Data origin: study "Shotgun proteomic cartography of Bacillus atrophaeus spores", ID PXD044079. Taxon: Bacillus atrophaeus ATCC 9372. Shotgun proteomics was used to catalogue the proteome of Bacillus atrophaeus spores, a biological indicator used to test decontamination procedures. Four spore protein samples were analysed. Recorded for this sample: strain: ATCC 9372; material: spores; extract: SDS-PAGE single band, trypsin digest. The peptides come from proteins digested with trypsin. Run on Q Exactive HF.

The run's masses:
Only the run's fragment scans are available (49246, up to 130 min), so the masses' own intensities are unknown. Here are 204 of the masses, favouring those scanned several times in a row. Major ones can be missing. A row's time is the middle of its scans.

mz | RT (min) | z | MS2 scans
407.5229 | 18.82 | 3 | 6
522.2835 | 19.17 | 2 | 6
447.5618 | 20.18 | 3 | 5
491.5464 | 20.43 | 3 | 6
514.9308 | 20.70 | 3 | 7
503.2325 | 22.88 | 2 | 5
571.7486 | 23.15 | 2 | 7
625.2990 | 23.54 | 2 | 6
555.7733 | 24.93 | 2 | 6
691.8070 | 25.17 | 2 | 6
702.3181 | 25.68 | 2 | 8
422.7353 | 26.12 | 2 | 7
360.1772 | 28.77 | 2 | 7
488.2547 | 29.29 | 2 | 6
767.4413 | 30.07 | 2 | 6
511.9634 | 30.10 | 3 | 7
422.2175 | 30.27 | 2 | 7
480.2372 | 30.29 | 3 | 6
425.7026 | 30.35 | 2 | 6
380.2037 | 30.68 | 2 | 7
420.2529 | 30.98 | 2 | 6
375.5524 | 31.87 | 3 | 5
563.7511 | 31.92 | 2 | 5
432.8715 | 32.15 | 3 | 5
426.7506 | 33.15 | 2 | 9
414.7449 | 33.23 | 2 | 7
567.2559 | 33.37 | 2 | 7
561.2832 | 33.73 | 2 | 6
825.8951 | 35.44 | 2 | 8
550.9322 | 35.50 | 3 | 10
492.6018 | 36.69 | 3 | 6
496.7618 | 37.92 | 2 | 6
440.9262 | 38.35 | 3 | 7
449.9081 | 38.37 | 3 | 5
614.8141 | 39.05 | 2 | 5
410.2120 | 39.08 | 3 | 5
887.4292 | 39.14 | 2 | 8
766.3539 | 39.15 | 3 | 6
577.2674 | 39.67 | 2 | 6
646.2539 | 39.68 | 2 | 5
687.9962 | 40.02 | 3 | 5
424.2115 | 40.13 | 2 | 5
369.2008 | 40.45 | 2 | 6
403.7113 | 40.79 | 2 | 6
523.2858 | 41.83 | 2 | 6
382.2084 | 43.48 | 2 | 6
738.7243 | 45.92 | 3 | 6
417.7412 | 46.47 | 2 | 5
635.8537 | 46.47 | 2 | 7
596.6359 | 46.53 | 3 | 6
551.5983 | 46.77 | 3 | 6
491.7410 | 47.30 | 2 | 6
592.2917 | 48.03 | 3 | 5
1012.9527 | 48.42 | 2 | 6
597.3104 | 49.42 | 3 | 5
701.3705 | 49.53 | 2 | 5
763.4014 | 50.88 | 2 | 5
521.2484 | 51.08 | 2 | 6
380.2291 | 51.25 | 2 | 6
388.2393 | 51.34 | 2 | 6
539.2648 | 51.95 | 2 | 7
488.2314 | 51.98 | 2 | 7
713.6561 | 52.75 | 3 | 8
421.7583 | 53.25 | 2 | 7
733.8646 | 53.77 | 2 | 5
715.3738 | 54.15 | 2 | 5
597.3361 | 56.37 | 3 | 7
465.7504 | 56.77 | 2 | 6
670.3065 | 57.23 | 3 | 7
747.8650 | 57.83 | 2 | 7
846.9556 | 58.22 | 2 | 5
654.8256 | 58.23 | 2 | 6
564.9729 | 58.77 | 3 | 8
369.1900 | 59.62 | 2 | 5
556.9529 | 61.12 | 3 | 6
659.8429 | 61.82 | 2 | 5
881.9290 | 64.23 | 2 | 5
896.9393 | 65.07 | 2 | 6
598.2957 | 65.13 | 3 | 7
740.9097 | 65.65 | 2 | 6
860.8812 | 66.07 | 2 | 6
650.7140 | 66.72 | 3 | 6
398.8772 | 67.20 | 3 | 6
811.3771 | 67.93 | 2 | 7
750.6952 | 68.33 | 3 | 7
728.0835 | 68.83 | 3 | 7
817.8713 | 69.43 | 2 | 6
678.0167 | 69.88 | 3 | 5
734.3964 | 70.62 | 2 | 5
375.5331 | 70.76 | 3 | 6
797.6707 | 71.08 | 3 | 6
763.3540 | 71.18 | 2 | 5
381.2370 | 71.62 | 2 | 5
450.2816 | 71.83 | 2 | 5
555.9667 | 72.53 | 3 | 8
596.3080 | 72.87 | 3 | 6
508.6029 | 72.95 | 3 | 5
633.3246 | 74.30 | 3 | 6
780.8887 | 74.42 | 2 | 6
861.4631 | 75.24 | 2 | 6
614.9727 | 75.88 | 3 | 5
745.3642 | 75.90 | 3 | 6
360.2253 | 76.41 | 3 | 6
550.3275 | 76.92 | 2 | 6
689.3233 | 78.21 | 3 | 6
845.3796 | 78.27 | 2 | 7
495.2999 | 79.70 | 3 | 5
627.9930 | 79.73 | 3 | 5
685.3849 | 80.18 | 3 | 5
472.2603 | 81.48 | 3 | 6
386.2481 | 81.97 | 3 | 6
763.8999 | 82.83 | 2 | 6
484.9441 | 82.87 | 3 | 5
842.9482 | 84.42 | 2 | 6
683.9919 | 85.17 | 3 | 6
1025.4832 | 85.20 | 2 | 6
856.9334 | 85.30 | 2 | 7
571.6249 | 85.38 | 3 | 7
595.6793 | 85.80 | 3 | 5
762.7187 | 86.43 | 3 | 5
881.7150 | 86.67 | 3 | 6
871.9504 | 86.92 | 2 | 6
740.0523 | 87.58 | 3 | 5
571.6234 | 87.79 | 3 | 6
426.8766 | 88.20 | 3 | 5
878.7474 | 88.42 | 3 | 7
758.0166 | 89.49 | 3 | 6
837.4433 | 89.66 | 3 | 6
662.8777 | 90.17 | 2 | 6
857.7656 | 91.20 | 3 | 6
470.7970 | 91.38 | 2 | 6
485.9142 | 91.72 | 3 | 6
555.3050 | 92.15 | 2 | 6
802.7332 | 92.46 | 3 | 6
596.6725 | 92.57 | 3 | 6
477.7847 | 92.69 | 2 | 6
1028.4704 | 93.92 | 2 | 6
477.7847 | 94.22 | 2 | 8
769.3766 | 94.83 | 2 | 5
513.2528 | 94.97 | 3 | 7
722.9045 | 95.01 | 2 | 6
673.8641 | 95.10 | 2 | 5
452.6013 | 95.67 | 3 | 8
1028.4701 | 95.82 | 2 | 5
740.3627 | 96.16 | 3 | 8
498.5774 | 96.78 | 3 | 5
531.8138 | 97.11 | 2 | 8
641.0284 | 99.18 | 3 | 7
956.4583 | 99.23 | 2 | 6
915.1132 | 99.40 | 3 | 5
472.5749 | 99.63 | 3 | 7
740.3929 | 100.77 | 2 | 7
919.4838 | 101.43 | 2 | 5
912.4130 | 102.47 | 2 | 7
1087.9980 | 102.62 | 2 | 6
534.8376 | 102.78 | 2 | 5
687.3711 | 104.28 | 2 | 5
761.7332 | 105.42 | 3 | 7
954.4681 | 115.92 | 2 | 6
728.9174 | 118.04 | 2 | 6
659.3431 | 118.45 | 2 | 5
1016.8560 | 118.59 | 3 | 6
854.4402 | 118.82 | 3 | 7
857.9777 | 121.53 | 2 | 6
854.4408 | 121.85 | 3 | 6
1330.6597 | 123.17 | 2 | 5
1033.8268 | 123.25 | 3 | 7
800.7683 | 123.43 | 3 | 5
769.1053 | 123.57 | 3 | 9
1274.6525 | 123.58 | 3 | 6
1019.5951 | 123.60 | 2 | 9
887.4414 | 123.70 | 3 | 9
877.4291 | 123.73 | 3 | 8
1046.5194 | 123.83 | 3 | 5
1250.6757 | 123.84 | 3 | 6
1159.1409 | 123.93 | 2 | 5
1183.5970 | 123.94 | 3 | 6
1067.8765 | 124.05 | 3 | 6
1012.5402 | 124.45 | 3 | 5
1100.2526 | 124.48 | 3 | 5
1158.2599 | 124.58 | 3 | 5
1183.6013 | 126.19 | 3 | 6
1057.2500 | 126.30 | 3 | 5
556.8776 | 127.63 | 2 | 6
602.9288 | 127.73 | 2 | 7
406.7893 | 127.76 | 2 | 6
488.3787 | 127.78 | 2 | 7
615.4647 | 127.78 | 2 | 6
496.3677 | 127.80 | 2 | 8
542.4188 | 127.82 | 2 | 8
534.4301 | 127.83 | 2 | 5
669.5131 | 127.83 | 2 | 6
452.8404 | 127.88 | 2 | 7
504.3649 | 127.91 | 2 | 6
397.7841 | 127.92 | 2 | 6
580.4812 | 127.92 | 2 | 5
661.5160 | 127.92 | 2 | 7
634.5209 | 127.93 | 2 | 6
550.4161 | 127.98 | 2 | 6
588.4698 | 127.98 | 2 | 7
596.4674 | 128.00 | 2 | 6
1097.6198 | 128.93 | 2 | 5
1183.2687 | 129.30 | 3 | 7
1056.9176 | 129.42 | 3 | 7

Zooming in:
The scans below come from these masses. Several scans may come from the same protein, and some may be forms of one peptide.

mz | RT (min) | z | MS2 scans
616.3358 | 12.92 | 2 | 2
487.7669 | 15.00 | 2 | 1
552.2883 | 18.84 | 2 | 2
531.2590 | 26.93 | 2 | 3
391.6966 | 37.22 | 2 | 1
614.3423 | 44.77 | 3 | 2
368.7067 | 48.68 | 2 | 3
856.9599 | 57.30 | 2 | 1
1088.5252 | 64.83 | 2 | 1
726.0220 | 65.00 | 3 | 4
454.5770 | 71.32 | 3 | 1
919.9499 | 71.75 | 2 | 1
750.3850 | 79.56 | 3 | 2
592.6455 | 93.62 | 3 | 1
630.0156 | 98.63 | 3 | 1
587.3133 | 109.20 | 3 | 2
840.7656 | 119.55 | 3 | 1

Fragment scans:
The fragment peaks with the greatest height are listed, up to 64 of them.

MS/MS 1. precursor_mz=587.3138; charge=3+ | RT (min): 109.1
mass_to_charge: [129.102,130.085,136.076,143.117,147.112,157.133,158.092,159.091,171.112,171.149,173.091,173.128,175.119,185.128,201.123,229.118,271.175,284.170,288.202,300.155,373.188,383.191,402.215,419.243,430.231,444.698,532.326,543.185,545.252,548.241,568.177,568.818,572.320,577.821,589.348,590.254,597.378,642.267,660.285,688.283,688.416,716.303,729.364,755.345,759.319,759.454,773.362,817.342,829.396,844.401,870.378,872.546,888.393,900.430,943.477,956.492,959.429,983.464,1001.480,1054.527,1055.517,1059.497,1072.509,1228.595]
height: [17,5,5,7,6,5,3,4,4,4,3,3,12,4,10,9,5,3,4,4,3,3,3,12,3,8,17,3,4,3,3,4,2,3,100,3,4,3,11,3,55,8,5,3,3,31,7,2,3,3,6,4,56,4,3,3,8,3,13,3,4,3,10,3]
Peaks accounted for: 175.119 is y1 +R; 288.202 is y2 +L; 419.243 is y3 +M; 532.326 is y4 +I; 589.348 is y5 +G; 688.416 is y6 +V; 759.454 is y7 +A; 872.546 is y8 +L; 173.091 is b2 +AT; 430.231 is b4 +KE; 545.252 is b5 +D; 660.285 is b6 +D; 773.362 is b7 +I; 888.393 is b8 +D; 444.698 is b8²⁺; 1001.480 is b9 +L; 1072.509 is b10 +A; 1228.595 is b12 +VG; 158.092 is y1-NH3; 271.175 is y2-NH3; 402.215 is y3-NH3; 572.320 is y5-NH3; 642.267 is b6-H2O; 755.345 is b7-H2O; 870.378 is b8-H2O; 983.464 is b9-H2O; 143.117 is internal-AV-CO; 157.133 is internal-LA-CO; 171.112 is internal-AV; 185.128 is internal-LA; 201.123 is internal-DI-CO; 229.118 is internal-DI; 300.155 is internal-DLA
Peptide matches:
1) ATKEDDIDLAVGIMLR (99%)

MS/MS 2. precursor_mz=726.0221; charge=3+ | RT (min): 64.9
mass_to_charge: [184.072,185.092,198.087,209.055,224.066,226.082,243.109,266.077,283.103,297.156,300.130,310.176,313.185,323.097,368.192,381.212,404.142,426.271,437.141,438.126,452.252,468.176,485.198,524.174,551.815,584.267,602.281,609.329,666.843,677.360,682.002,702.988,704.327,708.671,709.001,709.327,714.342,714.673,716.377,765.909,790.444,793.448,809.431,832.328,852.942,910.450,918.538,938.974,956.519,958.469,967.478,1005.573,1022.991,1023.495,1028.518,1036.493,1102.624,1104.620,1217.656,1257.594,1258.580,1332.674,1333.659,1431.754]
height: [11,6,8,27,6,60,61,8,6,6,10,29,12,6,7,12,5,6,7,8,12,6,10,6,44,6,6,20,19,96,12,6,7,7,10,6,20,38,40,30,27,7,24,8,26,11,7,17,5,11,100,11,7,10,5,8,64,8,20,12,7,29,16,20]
Peaks accounted for: 310.176 is y2 +YK; 381.212 is y3 +A; 452.252 is y4 +A; 677.360 is y6 +PQ; 790.444 is y7 +L; 918.538 is y8 +K; 1005.573 is y9 +S; 1102.624 is y10 +P; 551.815 is y10²⁺; 1217.656 is y11 +D; 609.329 is y11²⁺; 1332.674 is y12 +D; 666.843 is y12²⁺; 1431.754 is y13 +V; 716.377 is y13²⁺; 765.909 is y14²⁺ +V; 809.431 is y15²⁺ +S; 852.942 is y16²⁺ +S; 910.450 is y17²⁺ +D; 938.974 is y18²⁺ +G; 967.478 is y19²⁺ +G; 243.109 is b2 +NQ; 300.130 is b3 +G; 958.469 is y19-H2O²⁺; 1022.991 is y20-NH3²⁺; 226.082 is b2-NH3; 283.103 is b3-NH3; 185.092 is internal-PS; 297.156 is internal-PQA; 313.185 is internal-PSK; 368.192 is internal-PQAA; 426.271 is internal-PSKL; 1023.495 is y20-NH3²⁺ 13C
Peptide matches:
1) NQGGDSSVVDDPSKLPQAAYK (99%)

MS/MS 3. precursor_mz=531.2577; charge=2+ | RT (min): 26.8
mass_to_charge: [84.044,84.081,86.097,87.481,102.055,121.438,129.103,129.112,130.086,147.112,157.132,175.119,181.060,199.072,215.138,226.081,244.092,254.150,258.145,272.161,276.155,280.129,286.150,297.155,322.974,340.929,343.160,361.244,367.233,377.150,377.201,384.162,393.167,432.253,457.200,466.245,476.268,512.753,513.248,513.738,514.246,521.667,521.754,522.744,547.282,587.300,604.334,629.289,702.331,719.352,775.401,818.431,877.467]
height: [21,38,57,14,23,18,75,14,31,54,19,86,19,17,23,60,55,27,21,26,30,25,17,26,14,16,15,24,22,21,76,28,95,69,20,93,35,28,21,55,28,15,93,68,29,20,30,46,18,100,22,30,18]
Peaks accounted for: 147.112 is y1 +K; 276.155 is y2 +E; 377.201 is y3 +T; 476.268 is y4 +V; 604.334 is y5 +Q; 719.352 is y6 +D; 818.431 is y7 +V; 244.092 is b2 +EN; 343.160 is b3 +V; 129.103 is y1-H2O; 130.086 is y1-NH3; 258.145 is y2-H2O; 587.300 is y5-NH3; 702.331 is y6-NH3; 226.081 is b2-H2O; 102.055 is a1; 522.744 is prec-NH3²⁺; 457.200 is internal-NVDQ; 84.044 is E-H2O immonium; 84.081 is K-NH3 immonium
Peptide matches:
1) ENVDQVTEK (99%)

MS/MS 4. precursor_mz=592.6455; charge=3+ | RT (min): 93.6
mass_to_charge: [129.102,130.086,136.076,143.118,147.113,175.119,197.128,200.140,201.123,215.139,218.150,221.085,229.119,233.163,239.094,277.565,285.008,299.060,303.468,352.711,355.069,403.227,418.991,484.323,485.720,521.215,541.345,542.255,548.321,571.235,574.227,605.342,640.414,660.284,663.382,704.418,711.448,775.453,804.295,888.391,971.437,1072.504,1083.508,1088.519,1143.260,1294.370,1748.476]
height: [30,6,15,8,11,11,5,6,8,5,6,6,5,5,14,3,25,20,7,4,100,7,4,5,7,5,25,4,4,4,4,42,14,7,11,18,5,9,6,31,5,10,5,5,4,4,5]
Compared with scan 1, the neutral mass is about 16.00 Da heavier. Shared peaks include scan 1's b6, b8, b10 and y1. Moved by the same mass: scan 1's y4 to 548.321, y5 to 605.342, y6 to 704.418, y7 to 775.453.
Peaks accounted for: 175.119 is y1 +R; 548.321 is y4 +IM[Oxidation]L; 605.342 is y5 +G; 704.418 is y6 +V; 352.711 is y6²⁺; 775.453 is y7 +A; 660.284 is b6; 888.391 is b8 +ID; 1072.504 is b10 +LA; 484.323 is y4-CH4SO; 541.345 is y5-CH4SO; 640.414 is y6-CH4SO; 711.448 is y7-CH4SO
Peptide matches:
1) ATKEDDIDLAVGIM[Oxidation]LR (90%)

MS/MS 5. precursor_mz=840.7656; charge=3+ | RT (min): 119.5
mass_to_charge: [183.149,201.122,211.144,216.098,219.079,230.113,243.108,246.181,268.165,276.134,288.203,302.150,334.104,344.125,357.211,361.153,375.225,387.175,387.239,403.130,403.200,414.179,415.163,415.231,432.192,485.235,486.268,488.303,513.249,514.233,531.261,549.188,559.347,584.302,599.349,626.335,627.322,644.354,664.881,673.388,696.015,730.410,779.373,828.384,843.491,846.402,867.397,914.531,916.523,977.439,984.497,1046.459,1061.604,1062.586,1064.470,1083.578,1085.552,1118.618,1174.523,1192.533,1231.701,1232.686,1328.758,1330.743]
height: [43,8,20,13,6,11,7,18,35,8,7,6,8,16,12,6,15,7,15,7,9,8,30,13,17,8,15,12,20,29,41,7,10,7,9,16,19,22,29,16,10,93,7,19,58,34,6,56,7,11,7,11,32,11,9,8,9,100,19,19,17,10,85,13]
Peaks accounted for: 246.181 is y2 +VK; 375.225 is y3 +E; 488.303 is y4 +L; 559.347 is y5 +A; 673.388 is y6 +N; 730.410 is y7 +G; 843.491 is y8 +I; 914.531 is y9 +A; 1061.604 is y10 +F; 1118.618 is y11 +G; 1231.701 is y12 +L; 1328.758 is y13 +P; 664.881 is y13²⁺; 230.113 is b2 +QT; 361.153 is b3 +M; 432.192 is b4 +A; 531.261 is b5 +V; 846.402 is b8 +ISD; 977.439 is b9 +M; 1064.470 is b10 +S; 1192.533 is b11 +Q; 357.211 is y3-H2O; 344.125 is b3-NH3; 414.179 is b4-H2O; 415.163 is b4-NH3; 513.249 is b5-H2O; 514.233 is b5-NH3; 626.335 is b6-H2O; 627.322 is b6-NH3; 828.384 is b8-H2O; 1046.459 is b10-H2O; 1174.523 is b11-H2O; 183.149 is internal-PL-CO; 201.122 is internal-IS; 211.144 is internal-PL; 216.098 is internal-SQ; 219.079 is internal-MS; 243.108 is internal-GNA; 268.165 is internal-PLG; 276.134 is internal-GFA; 334.104 is internal-SDM; 403.200 is internal-TMAV; 415.231 is internal-PLGF; 486.268 is internal-PLGFA
Peptide matches:
1) QTMAVISDMSQPLGFAIGNALEVK (99%)

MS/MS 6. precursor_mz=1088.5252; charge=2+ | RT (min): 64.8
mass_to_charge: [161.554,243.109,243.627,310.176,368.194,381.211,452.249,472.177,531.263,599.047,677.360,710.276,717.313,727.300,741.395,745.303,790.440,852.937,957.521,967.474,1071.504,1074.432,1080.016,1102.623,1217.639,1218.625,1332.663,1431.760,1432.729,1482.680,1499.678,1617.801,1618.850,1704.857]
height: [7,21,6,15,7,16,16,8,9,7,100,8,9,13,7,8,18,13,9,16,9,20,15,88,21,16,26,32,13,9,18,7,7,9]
Same neutral mass as scan 2, in a different charge state and at about the same time. Recurring here: scan 2's y6, y7, y10, y11, y12, y13, y16²⁺ and y19²⁺.
Peaks accounted for: 310.176 is y2 +YK; 381.211 is y3 +A; 452.249 is y4 +A; 677.360 is y6 +PQ; 790.440 is y7 +L; 1102.623 is y10 +PSK; 1217.639 is y11 +D; 1332.663 is y12 +D; 1431.760 is y13 +V; 1704.857 is y16 +SSV; 852.937 is y16²⁺; 967.474 is y19²⁺ +GGD; 243.109 is b2 +NQ; 472.177 is b5 +GGD; 745.303 is b8 +SSV; 1074.432 is b11 +VDD; 1499.678 is b15; 727.300 is b8-H2O; 1482.680 is b15-NH3; 717.313 is a8; 1080.016 is prec-NH3²⁺
Peptide matches:
1) NQGGDSSVVDDPSKLPQAAYK (99%)

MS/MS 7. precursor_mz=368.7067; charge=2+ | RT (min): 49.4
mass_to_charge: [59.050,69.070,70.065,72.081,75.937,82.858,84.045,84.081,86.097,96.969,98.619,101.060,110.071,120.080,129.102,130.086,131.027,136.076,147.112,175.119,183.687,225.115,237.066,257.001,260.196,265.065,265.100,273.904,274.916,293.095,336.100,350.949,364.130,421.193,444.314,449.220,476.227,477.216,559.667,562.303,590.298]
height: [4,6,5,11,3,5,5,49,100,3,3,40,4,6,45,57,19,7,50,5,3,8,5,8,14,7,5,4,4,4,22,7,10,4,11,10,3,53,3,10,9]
Peaks accounted for: no ion series assigned
Peptide matches: no peptide assigned

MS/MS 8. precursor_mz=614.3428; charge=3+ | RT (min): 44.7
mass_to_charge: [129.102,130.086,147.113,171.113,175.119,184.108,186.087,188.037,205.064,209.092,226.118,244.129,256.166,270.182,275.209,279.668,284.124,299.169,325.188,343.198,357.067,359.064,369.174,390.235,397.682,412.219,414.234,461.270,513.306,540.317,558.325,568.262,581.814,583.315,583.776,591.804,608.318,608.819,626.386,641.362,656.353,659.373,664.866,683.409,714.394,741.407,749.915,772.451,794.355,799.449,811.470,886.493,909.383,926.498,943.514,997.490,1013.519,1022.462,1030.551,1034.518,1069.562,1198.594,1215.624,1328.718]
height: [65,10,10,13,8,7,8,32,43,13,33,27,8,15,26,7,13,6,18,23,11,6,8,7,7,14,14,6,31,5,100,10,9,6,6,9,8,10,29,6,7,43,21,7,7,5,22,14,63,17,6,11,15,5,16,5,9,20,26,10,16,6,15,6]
Peaks accounted for: 147.113 is y1 +K; 275.209 is y2 +K; 390.235 is y3 +D; 461.270 is y4 +A; 558.325 is y5 +P; 279.668 is y5²⁺; 659.373 is y6 +T; 772.451 is y7 +L; 886.493 is y8 +N; 943.514 is y9 +G; 1030.551 is y10 +S; 1215.624 is y12 +GQ; 608.318 is y12²⁺; 1328.718 is y13 +I; 664.866 is y13²⁺; 714.394 is y14²⁺ +V; 749.915 is y15²⁺ +A; 799.449 is y16²⁺ +V; 244.129 is b2 +DK; 343.198 is b3 +V; 414.234 is b4 +A; 513.306 is b5 +V; 626.386 is b6 +I; 683.409 is b7 +G; 811.470 is b8 +Q; 1069.562 is b11 +SGN; 129.102 is y1-H2O; 130.086 is y1-NH3; 540.317 is y5-H2O; 641.362 is y6-H2O; 926.498 is y9-NH3; 1013.519 is y10-NH3; 656.353 is y13-NH3²⁺; 741.407 is y15-NH3²⁺; 226.118 is b2-H2O; 325.188 is b3-H2O; 583.315 is b12-NH3²⁺; 171.113 is internal-VA; 186.087 is internal-GQ; 270.182 is internal-VAV; 284.124 is internal-PAD; 299.169 is internal-IGQ; 412.219 is internal-PADK; 608.819 is y12²⁺ 13C
Peptide matches:
1) DKVAVIGQSGNLTPADKK (99%)
Likely co-fragmented peptide: GM[Oxidation]LDPEYEEK (2+), giving 205.064 is b2; 568.262 is y4; 794.355 is y6; 909.383 is y7; 1022.462 is y8

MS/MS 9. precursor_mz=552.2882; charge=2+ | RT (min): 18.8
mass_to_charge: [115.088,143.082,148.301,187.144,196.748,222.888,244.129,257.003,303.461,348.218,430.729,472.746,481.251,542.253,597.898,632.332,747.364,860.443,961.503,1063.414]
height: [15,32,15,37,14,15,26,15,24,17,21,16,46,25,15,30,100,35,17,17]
Peaks accounted for: 632.332 is y5; 747.364 is y6 +D; 860.443 is y7 +L; 430.729 is y7²⁺; 961.503 is y8 +T; 481.251 is y8²⁺; 143.082 is b2 +AA; 244.129 is b3 +T; 115.088 is a2
Peptide matches:
1) AATLDEAREK (90%)

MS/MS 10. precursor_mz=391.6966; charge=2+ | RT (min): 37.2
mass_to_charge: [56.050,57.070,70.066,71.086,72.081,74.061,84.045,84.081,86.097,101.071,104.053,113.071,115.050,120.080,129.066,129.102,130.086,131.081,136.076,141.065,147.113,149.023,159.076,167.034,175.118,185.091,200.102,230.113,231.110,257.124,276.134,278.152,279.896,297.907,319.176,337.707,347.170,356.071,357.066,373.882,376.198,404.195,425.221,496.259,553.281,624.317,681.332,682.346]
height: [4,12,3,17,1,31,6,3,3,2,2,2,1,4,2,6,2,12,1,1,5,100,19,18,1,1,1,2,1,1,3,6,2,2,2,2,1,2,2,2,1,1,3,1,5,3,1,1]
Peaks accounted for: 147.113 is y1 +K; 278.152 is y2 +M; 425.221 is y3 +F; 496.259 is y4 +A; 553.281 is y5 +G; 624.317 is y6 +A; 681.332 is y7 +G; 159.076 is b2 +TG; 230.113 is b3 +A; 129.102 is y1-H2O; 130.086 is y1-NH3; 141.065 is b2-H2O; 74.061 is a1; 131.081 is a2; 200.102 is internal-AGA; 257.124 is internal-GAGA; 276.134 is internal-GAF; 347.170 is internal-AGAF; 84.081 is K-NH3 immonium; 104.053 is M immonium; 120.080 is F immonium
Peptide matches:
1) TGAGAFMK (99%)

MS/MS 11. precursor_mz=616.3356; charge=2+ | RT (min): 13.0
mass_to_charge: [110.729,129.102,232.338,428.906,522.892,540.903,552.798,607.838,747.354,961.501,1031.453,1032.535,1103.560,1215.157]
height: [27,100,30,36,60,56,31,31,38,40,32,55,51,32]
Peaks accounted for: 747.354 is y6; 961.501 is y8 +TL; 1032.535 is y9 +A; 1103.560 is y10 +A; 129.102 is y1-H2O
Peptide matches:
1) KAATLDEAREK (90%)

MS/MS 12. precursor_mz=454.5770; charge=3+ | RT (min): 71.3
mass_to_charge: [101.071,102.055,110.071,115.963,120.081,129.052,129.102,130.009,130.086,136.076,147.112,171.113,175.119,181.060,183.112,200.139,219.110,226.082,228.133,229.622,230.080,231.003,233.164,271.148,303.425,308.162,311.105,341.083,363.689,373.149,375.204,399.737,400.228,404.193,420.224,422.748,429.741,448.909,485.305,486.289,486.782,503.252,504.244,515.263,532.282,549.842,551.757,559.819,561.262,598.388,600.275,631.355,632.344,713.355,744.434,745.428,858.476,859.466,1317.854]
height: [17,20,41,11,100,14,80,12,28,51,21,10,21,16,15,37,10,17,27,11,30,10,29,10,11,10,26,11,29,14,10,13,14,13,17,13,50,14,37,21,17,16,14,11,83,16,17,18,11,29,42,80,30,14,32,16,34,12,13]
Peaks accounted for: 147.112 is y1 +K; 532.282 is y4 +NRD; 631.355 is y5 +V; 744.434 is y6 +L; 858.476 is y7 +N; 429.741 is y7²⁺; 486.289 is y8²⁺ +I; 559.819 is y9²⁺ +F; 504.244 is b4; 129.102 is y1-H2O; 130.086 is y1-NH3; 400.228 is y3-H2O; 226.082 is b2-H2O; 373.149 is b3-H2O; 600.275 is b5-H2O; 713.355 is b6-H2O; 101.071 is a1; 200.139 is internal-IN-CO; 228.133 is internal-IN; 271.148 is internal-NR; 375.204 is internal-FIN; 120.081 is F immonium
Peptide matches:
1) QDFINLVNRDK (99%)

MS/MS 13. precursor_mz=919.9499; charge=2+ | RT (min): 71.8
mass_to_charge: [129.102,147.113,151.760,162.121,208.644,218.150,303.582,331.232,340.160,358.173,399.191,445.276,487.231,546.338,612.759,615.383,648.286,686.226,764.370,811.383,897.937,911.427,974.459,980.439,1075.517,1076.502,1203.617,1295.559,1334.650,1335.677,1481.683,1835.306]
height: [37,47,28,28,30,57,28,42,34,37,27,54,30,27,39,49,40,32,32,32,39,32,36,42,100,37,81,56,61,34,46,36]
Peaks accounted for: 147.113 is y1 +K; 218.150 is y2 +A; 331.232 is y3 +L; 445.276 is y4 +N; 615.383 is y6 +AV; 1075.517 is y10; 1203.617 is y11 +K; 1334.650 is y12 +M; 358.173 is b5; 764.370 is b8 +FMK; 980.439 is b10 +TD; 612.759 is b12²⁺ +ED; 1295.559 is b13 +A; 648.286 is b13²⁺; 811.383 is b16²⁺ +VNL; 129.102 is y1-H2O; 340.160 is b5-H2O; 487.231 is b6-H2O; 911.427 is prec-NH3²⁺
Peptide matches:
1) TGAGAFMKTDEDAVNLAK (99%)

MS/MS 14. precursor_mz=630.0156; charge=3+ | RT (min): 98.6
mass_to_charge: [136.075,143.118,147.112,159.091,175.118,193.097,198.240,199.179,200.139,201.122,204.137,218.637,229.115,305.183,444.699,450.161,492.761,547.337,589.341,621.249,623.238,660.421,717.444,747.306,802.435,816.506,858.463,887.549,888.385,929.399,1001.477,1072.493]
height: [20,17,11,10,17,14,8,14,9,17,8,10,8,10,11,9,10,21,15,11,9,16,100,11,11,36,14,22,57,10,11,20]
Compared with scan 1, the neutral mass is about 128.11 Da heavier. Shared peaks include scan 1's b8, b8²⁺ and b9. Moved by the same mass: that scan's y3 to 547.337 (y4 here), y4 to 660.421 (y5 here), y5 to 717.444 (y6 here), y6 to 816.506 (y7 here), y7 to 887.549 (y8 here).
Peaks accounted for: 147.112 is y1 +K; 547.337 is y4 +MLR; 660.421 is y5 +I; 717.444 is y6 +G; 816.506 is y7 +V; 887.549 is y8 +A; 858.463 is y15²⁺; 888.385 is b8; 444.699 is b8²⁺; 1001.477 is b9 +L; 200.139 is y3-NH3²⁺
Peptide matches:
1) ATKEDDIDLAVGIMLRK (90%)

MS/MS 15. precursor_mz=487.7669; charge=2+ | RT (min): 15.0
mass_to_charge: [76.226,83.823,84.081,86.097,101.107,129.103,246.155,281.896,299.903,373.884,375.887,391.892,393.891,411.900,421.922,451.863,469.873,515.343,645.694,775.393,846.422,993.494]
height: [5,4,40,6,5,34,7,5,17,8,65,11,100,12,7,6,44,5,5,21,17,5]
Peaks accounted for: 246.155 is y2 +AR; 775.393 is y7; 846.422 is y8 +A; 101.107 is a1; 84.081 is K-NH3 immonium; 86.097 is L/I immonium
Peptide matches:
1) KAATLDEAR (90%)

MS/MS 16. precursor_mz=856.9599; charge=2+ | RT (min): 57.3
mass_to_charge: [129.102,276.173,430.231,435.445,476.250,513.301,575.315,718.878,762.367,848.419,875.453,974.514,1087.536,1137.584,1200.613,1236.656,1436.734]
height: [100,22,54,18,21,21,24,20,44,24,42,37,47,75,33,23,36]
Peaks accounted for: 762.367 is y7; 875.453 is y8 +L; 974.514 is y9 +V; 1137.584 is y10 +Y; 1236.656 is y11 +V; 1436.734 is y13 +AE; 718.878 is y13²⁺; 276.173 is b2 +FK; 476.250 is b4 +AE; 575.315 is b5 +V
Peptide matches:
1) FKAEVYVLSKEEGGR at M+1 (90%)

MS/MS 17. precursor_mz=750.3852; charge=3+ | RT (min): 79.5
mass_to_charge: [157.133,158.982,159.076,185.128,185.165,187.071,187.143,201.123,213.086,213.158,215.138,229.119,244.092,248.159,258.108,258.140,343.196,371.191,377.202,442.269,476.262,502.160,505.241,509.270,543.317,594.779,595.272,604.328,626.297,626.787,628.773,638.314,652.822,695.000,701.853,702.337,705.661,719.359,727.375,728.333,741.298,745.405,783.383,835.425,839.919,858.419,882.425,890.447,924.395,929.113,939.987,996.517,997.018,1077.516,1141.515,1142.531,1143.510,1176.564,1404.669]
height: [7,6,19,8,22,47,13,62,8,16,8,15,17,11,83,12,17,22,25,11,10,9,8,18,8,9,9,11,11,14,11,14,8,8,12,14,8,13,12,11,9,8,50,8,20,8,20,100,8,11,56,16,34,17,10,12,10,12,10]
Against scan 3, the neutral mass is about 1187.63 Da heavier. The peaks in common include that scan's y3, y5 and y6.
Peaks accounted for: 377.202 is y3 +TEK; 604.328 is y5 +QV; 719.359 is y6 +D; 701.853 is y12²⁺; 783.383 is y13²⁺ +Y; 839.919 is y14²⁺ +L; 890.447 is y15²⁺ +T; 939.987 is y16²⁺ +V; 996.517 is y17²⁺ +L; 187.071 is b2 +GE; 258.108 is b3 +A; 371.191 is b4 +L; 258.140 is y2-H2O; 702.337 is y6-NH3; 159.076 is a2; 343.196 is a4; 157.133 is internal-AL-CO; 185.128 is internal-AL; 185.165 is internal-LV-CO; 187.143 is internal-TL-CO; 201.123 is internal-VT; 213.158 is internal-LV; 215.138 is internal-TL; 244.092 is internal-EN; 997.018 is y17²⁺ 13C
Peptide matches:
1) GEALVTLYANRENVDQVTEK (99%)

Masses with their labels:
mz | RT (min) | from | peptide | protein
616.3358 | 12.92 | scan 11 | KAATLDEAREK | Pyrimidine-nucleoside phosphorylase (A0ABM5M2R0)
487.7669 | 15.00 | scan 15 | KAATLDEAR | Pyrimidine-nucleoside phosphorylase (A0ABM5M2R0)
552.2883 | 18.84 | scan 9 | AATLDEAREK | Pyrimidine-nucleoside phosphorylase (A0ABM5M2R0)
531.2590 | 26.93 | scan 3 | ENVDQVTEK | Pyrimidine-nucleoside phosphorylase (A0ABM5M2R0)
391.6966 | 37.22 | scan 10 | TGAGAFMK | Pyrimidine-nucleoside phosphorylase (A0ABM5M2R0)
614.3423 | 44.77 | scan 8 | DKVAVIGQSGNLTPADKK | Pyrimidine-nucleoside phosphorylase (A0ABM5M2R0)
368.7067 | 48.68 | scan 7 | not assigned | -
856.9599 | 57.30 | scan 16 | FKAEVYVLSKEEGGR at M+1 | tuf
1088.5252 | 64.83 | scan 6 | NQGGDSSVVDDPSKLPQAAYK | Pyrimidine-nucleoside phosphorylase (A0ABM5M2R0)
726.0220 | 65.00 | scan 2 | NQGGDSSVVDDPSKLPQAAYK | Pyrimidine-nucleoside phosphorylase (A0ABM5M2R0)
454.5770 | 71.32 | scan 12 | QDFINLVNRDK | Pyrimidine-nucleoside phosphorylase (A0ABM5M2R0)
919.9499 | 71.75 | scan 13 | TGAGAFMKTDEDAVNLAK | Pyrimidine-nucleoside phosphorylase (A0ABM5M2R0)
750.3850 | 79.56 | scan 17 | GEALVTLYANRENVDQVTEK | Pyrimidine-nucleoside phosphorylase (A0ABM5M2R0)
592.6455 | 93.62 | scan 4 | ATKEDDIDLAVGIM[Oxidation]LR | Pyrimidine-nucleoside phosphorylase (A0ABM5M2R0)
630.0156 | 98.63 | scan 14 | ATKEDDIDLAVGIMLRK | Pyrimidine-nucleoside phosphorylase (A0ABM5M2R0)
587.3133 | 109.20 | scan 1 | ATKEDDIDLAVGIMLR | Pyrimidine-nucleoside phosphorylase (A0ABM5M2R0)
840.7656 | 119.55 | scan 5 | QTMAVISDMSQPLGFAIGNALEVK | Pyrimidine-nucleoside phosphorylase (A0ABM5M2R0)

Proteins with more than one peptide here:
- Scans 1, 2, 3, 4, 5, 6, 8, 9, 10, 11, 12, 13, 14, 15 and 17: 13 peptides of Pyrimidine-nucleoside phosphorylase (BATR1942_17740, A0ABM5M2R0). These scans cover residues 137-163, 202-219, 231-254, 285-295, 315-335, 366-382 and 391-410 of its 433 residues.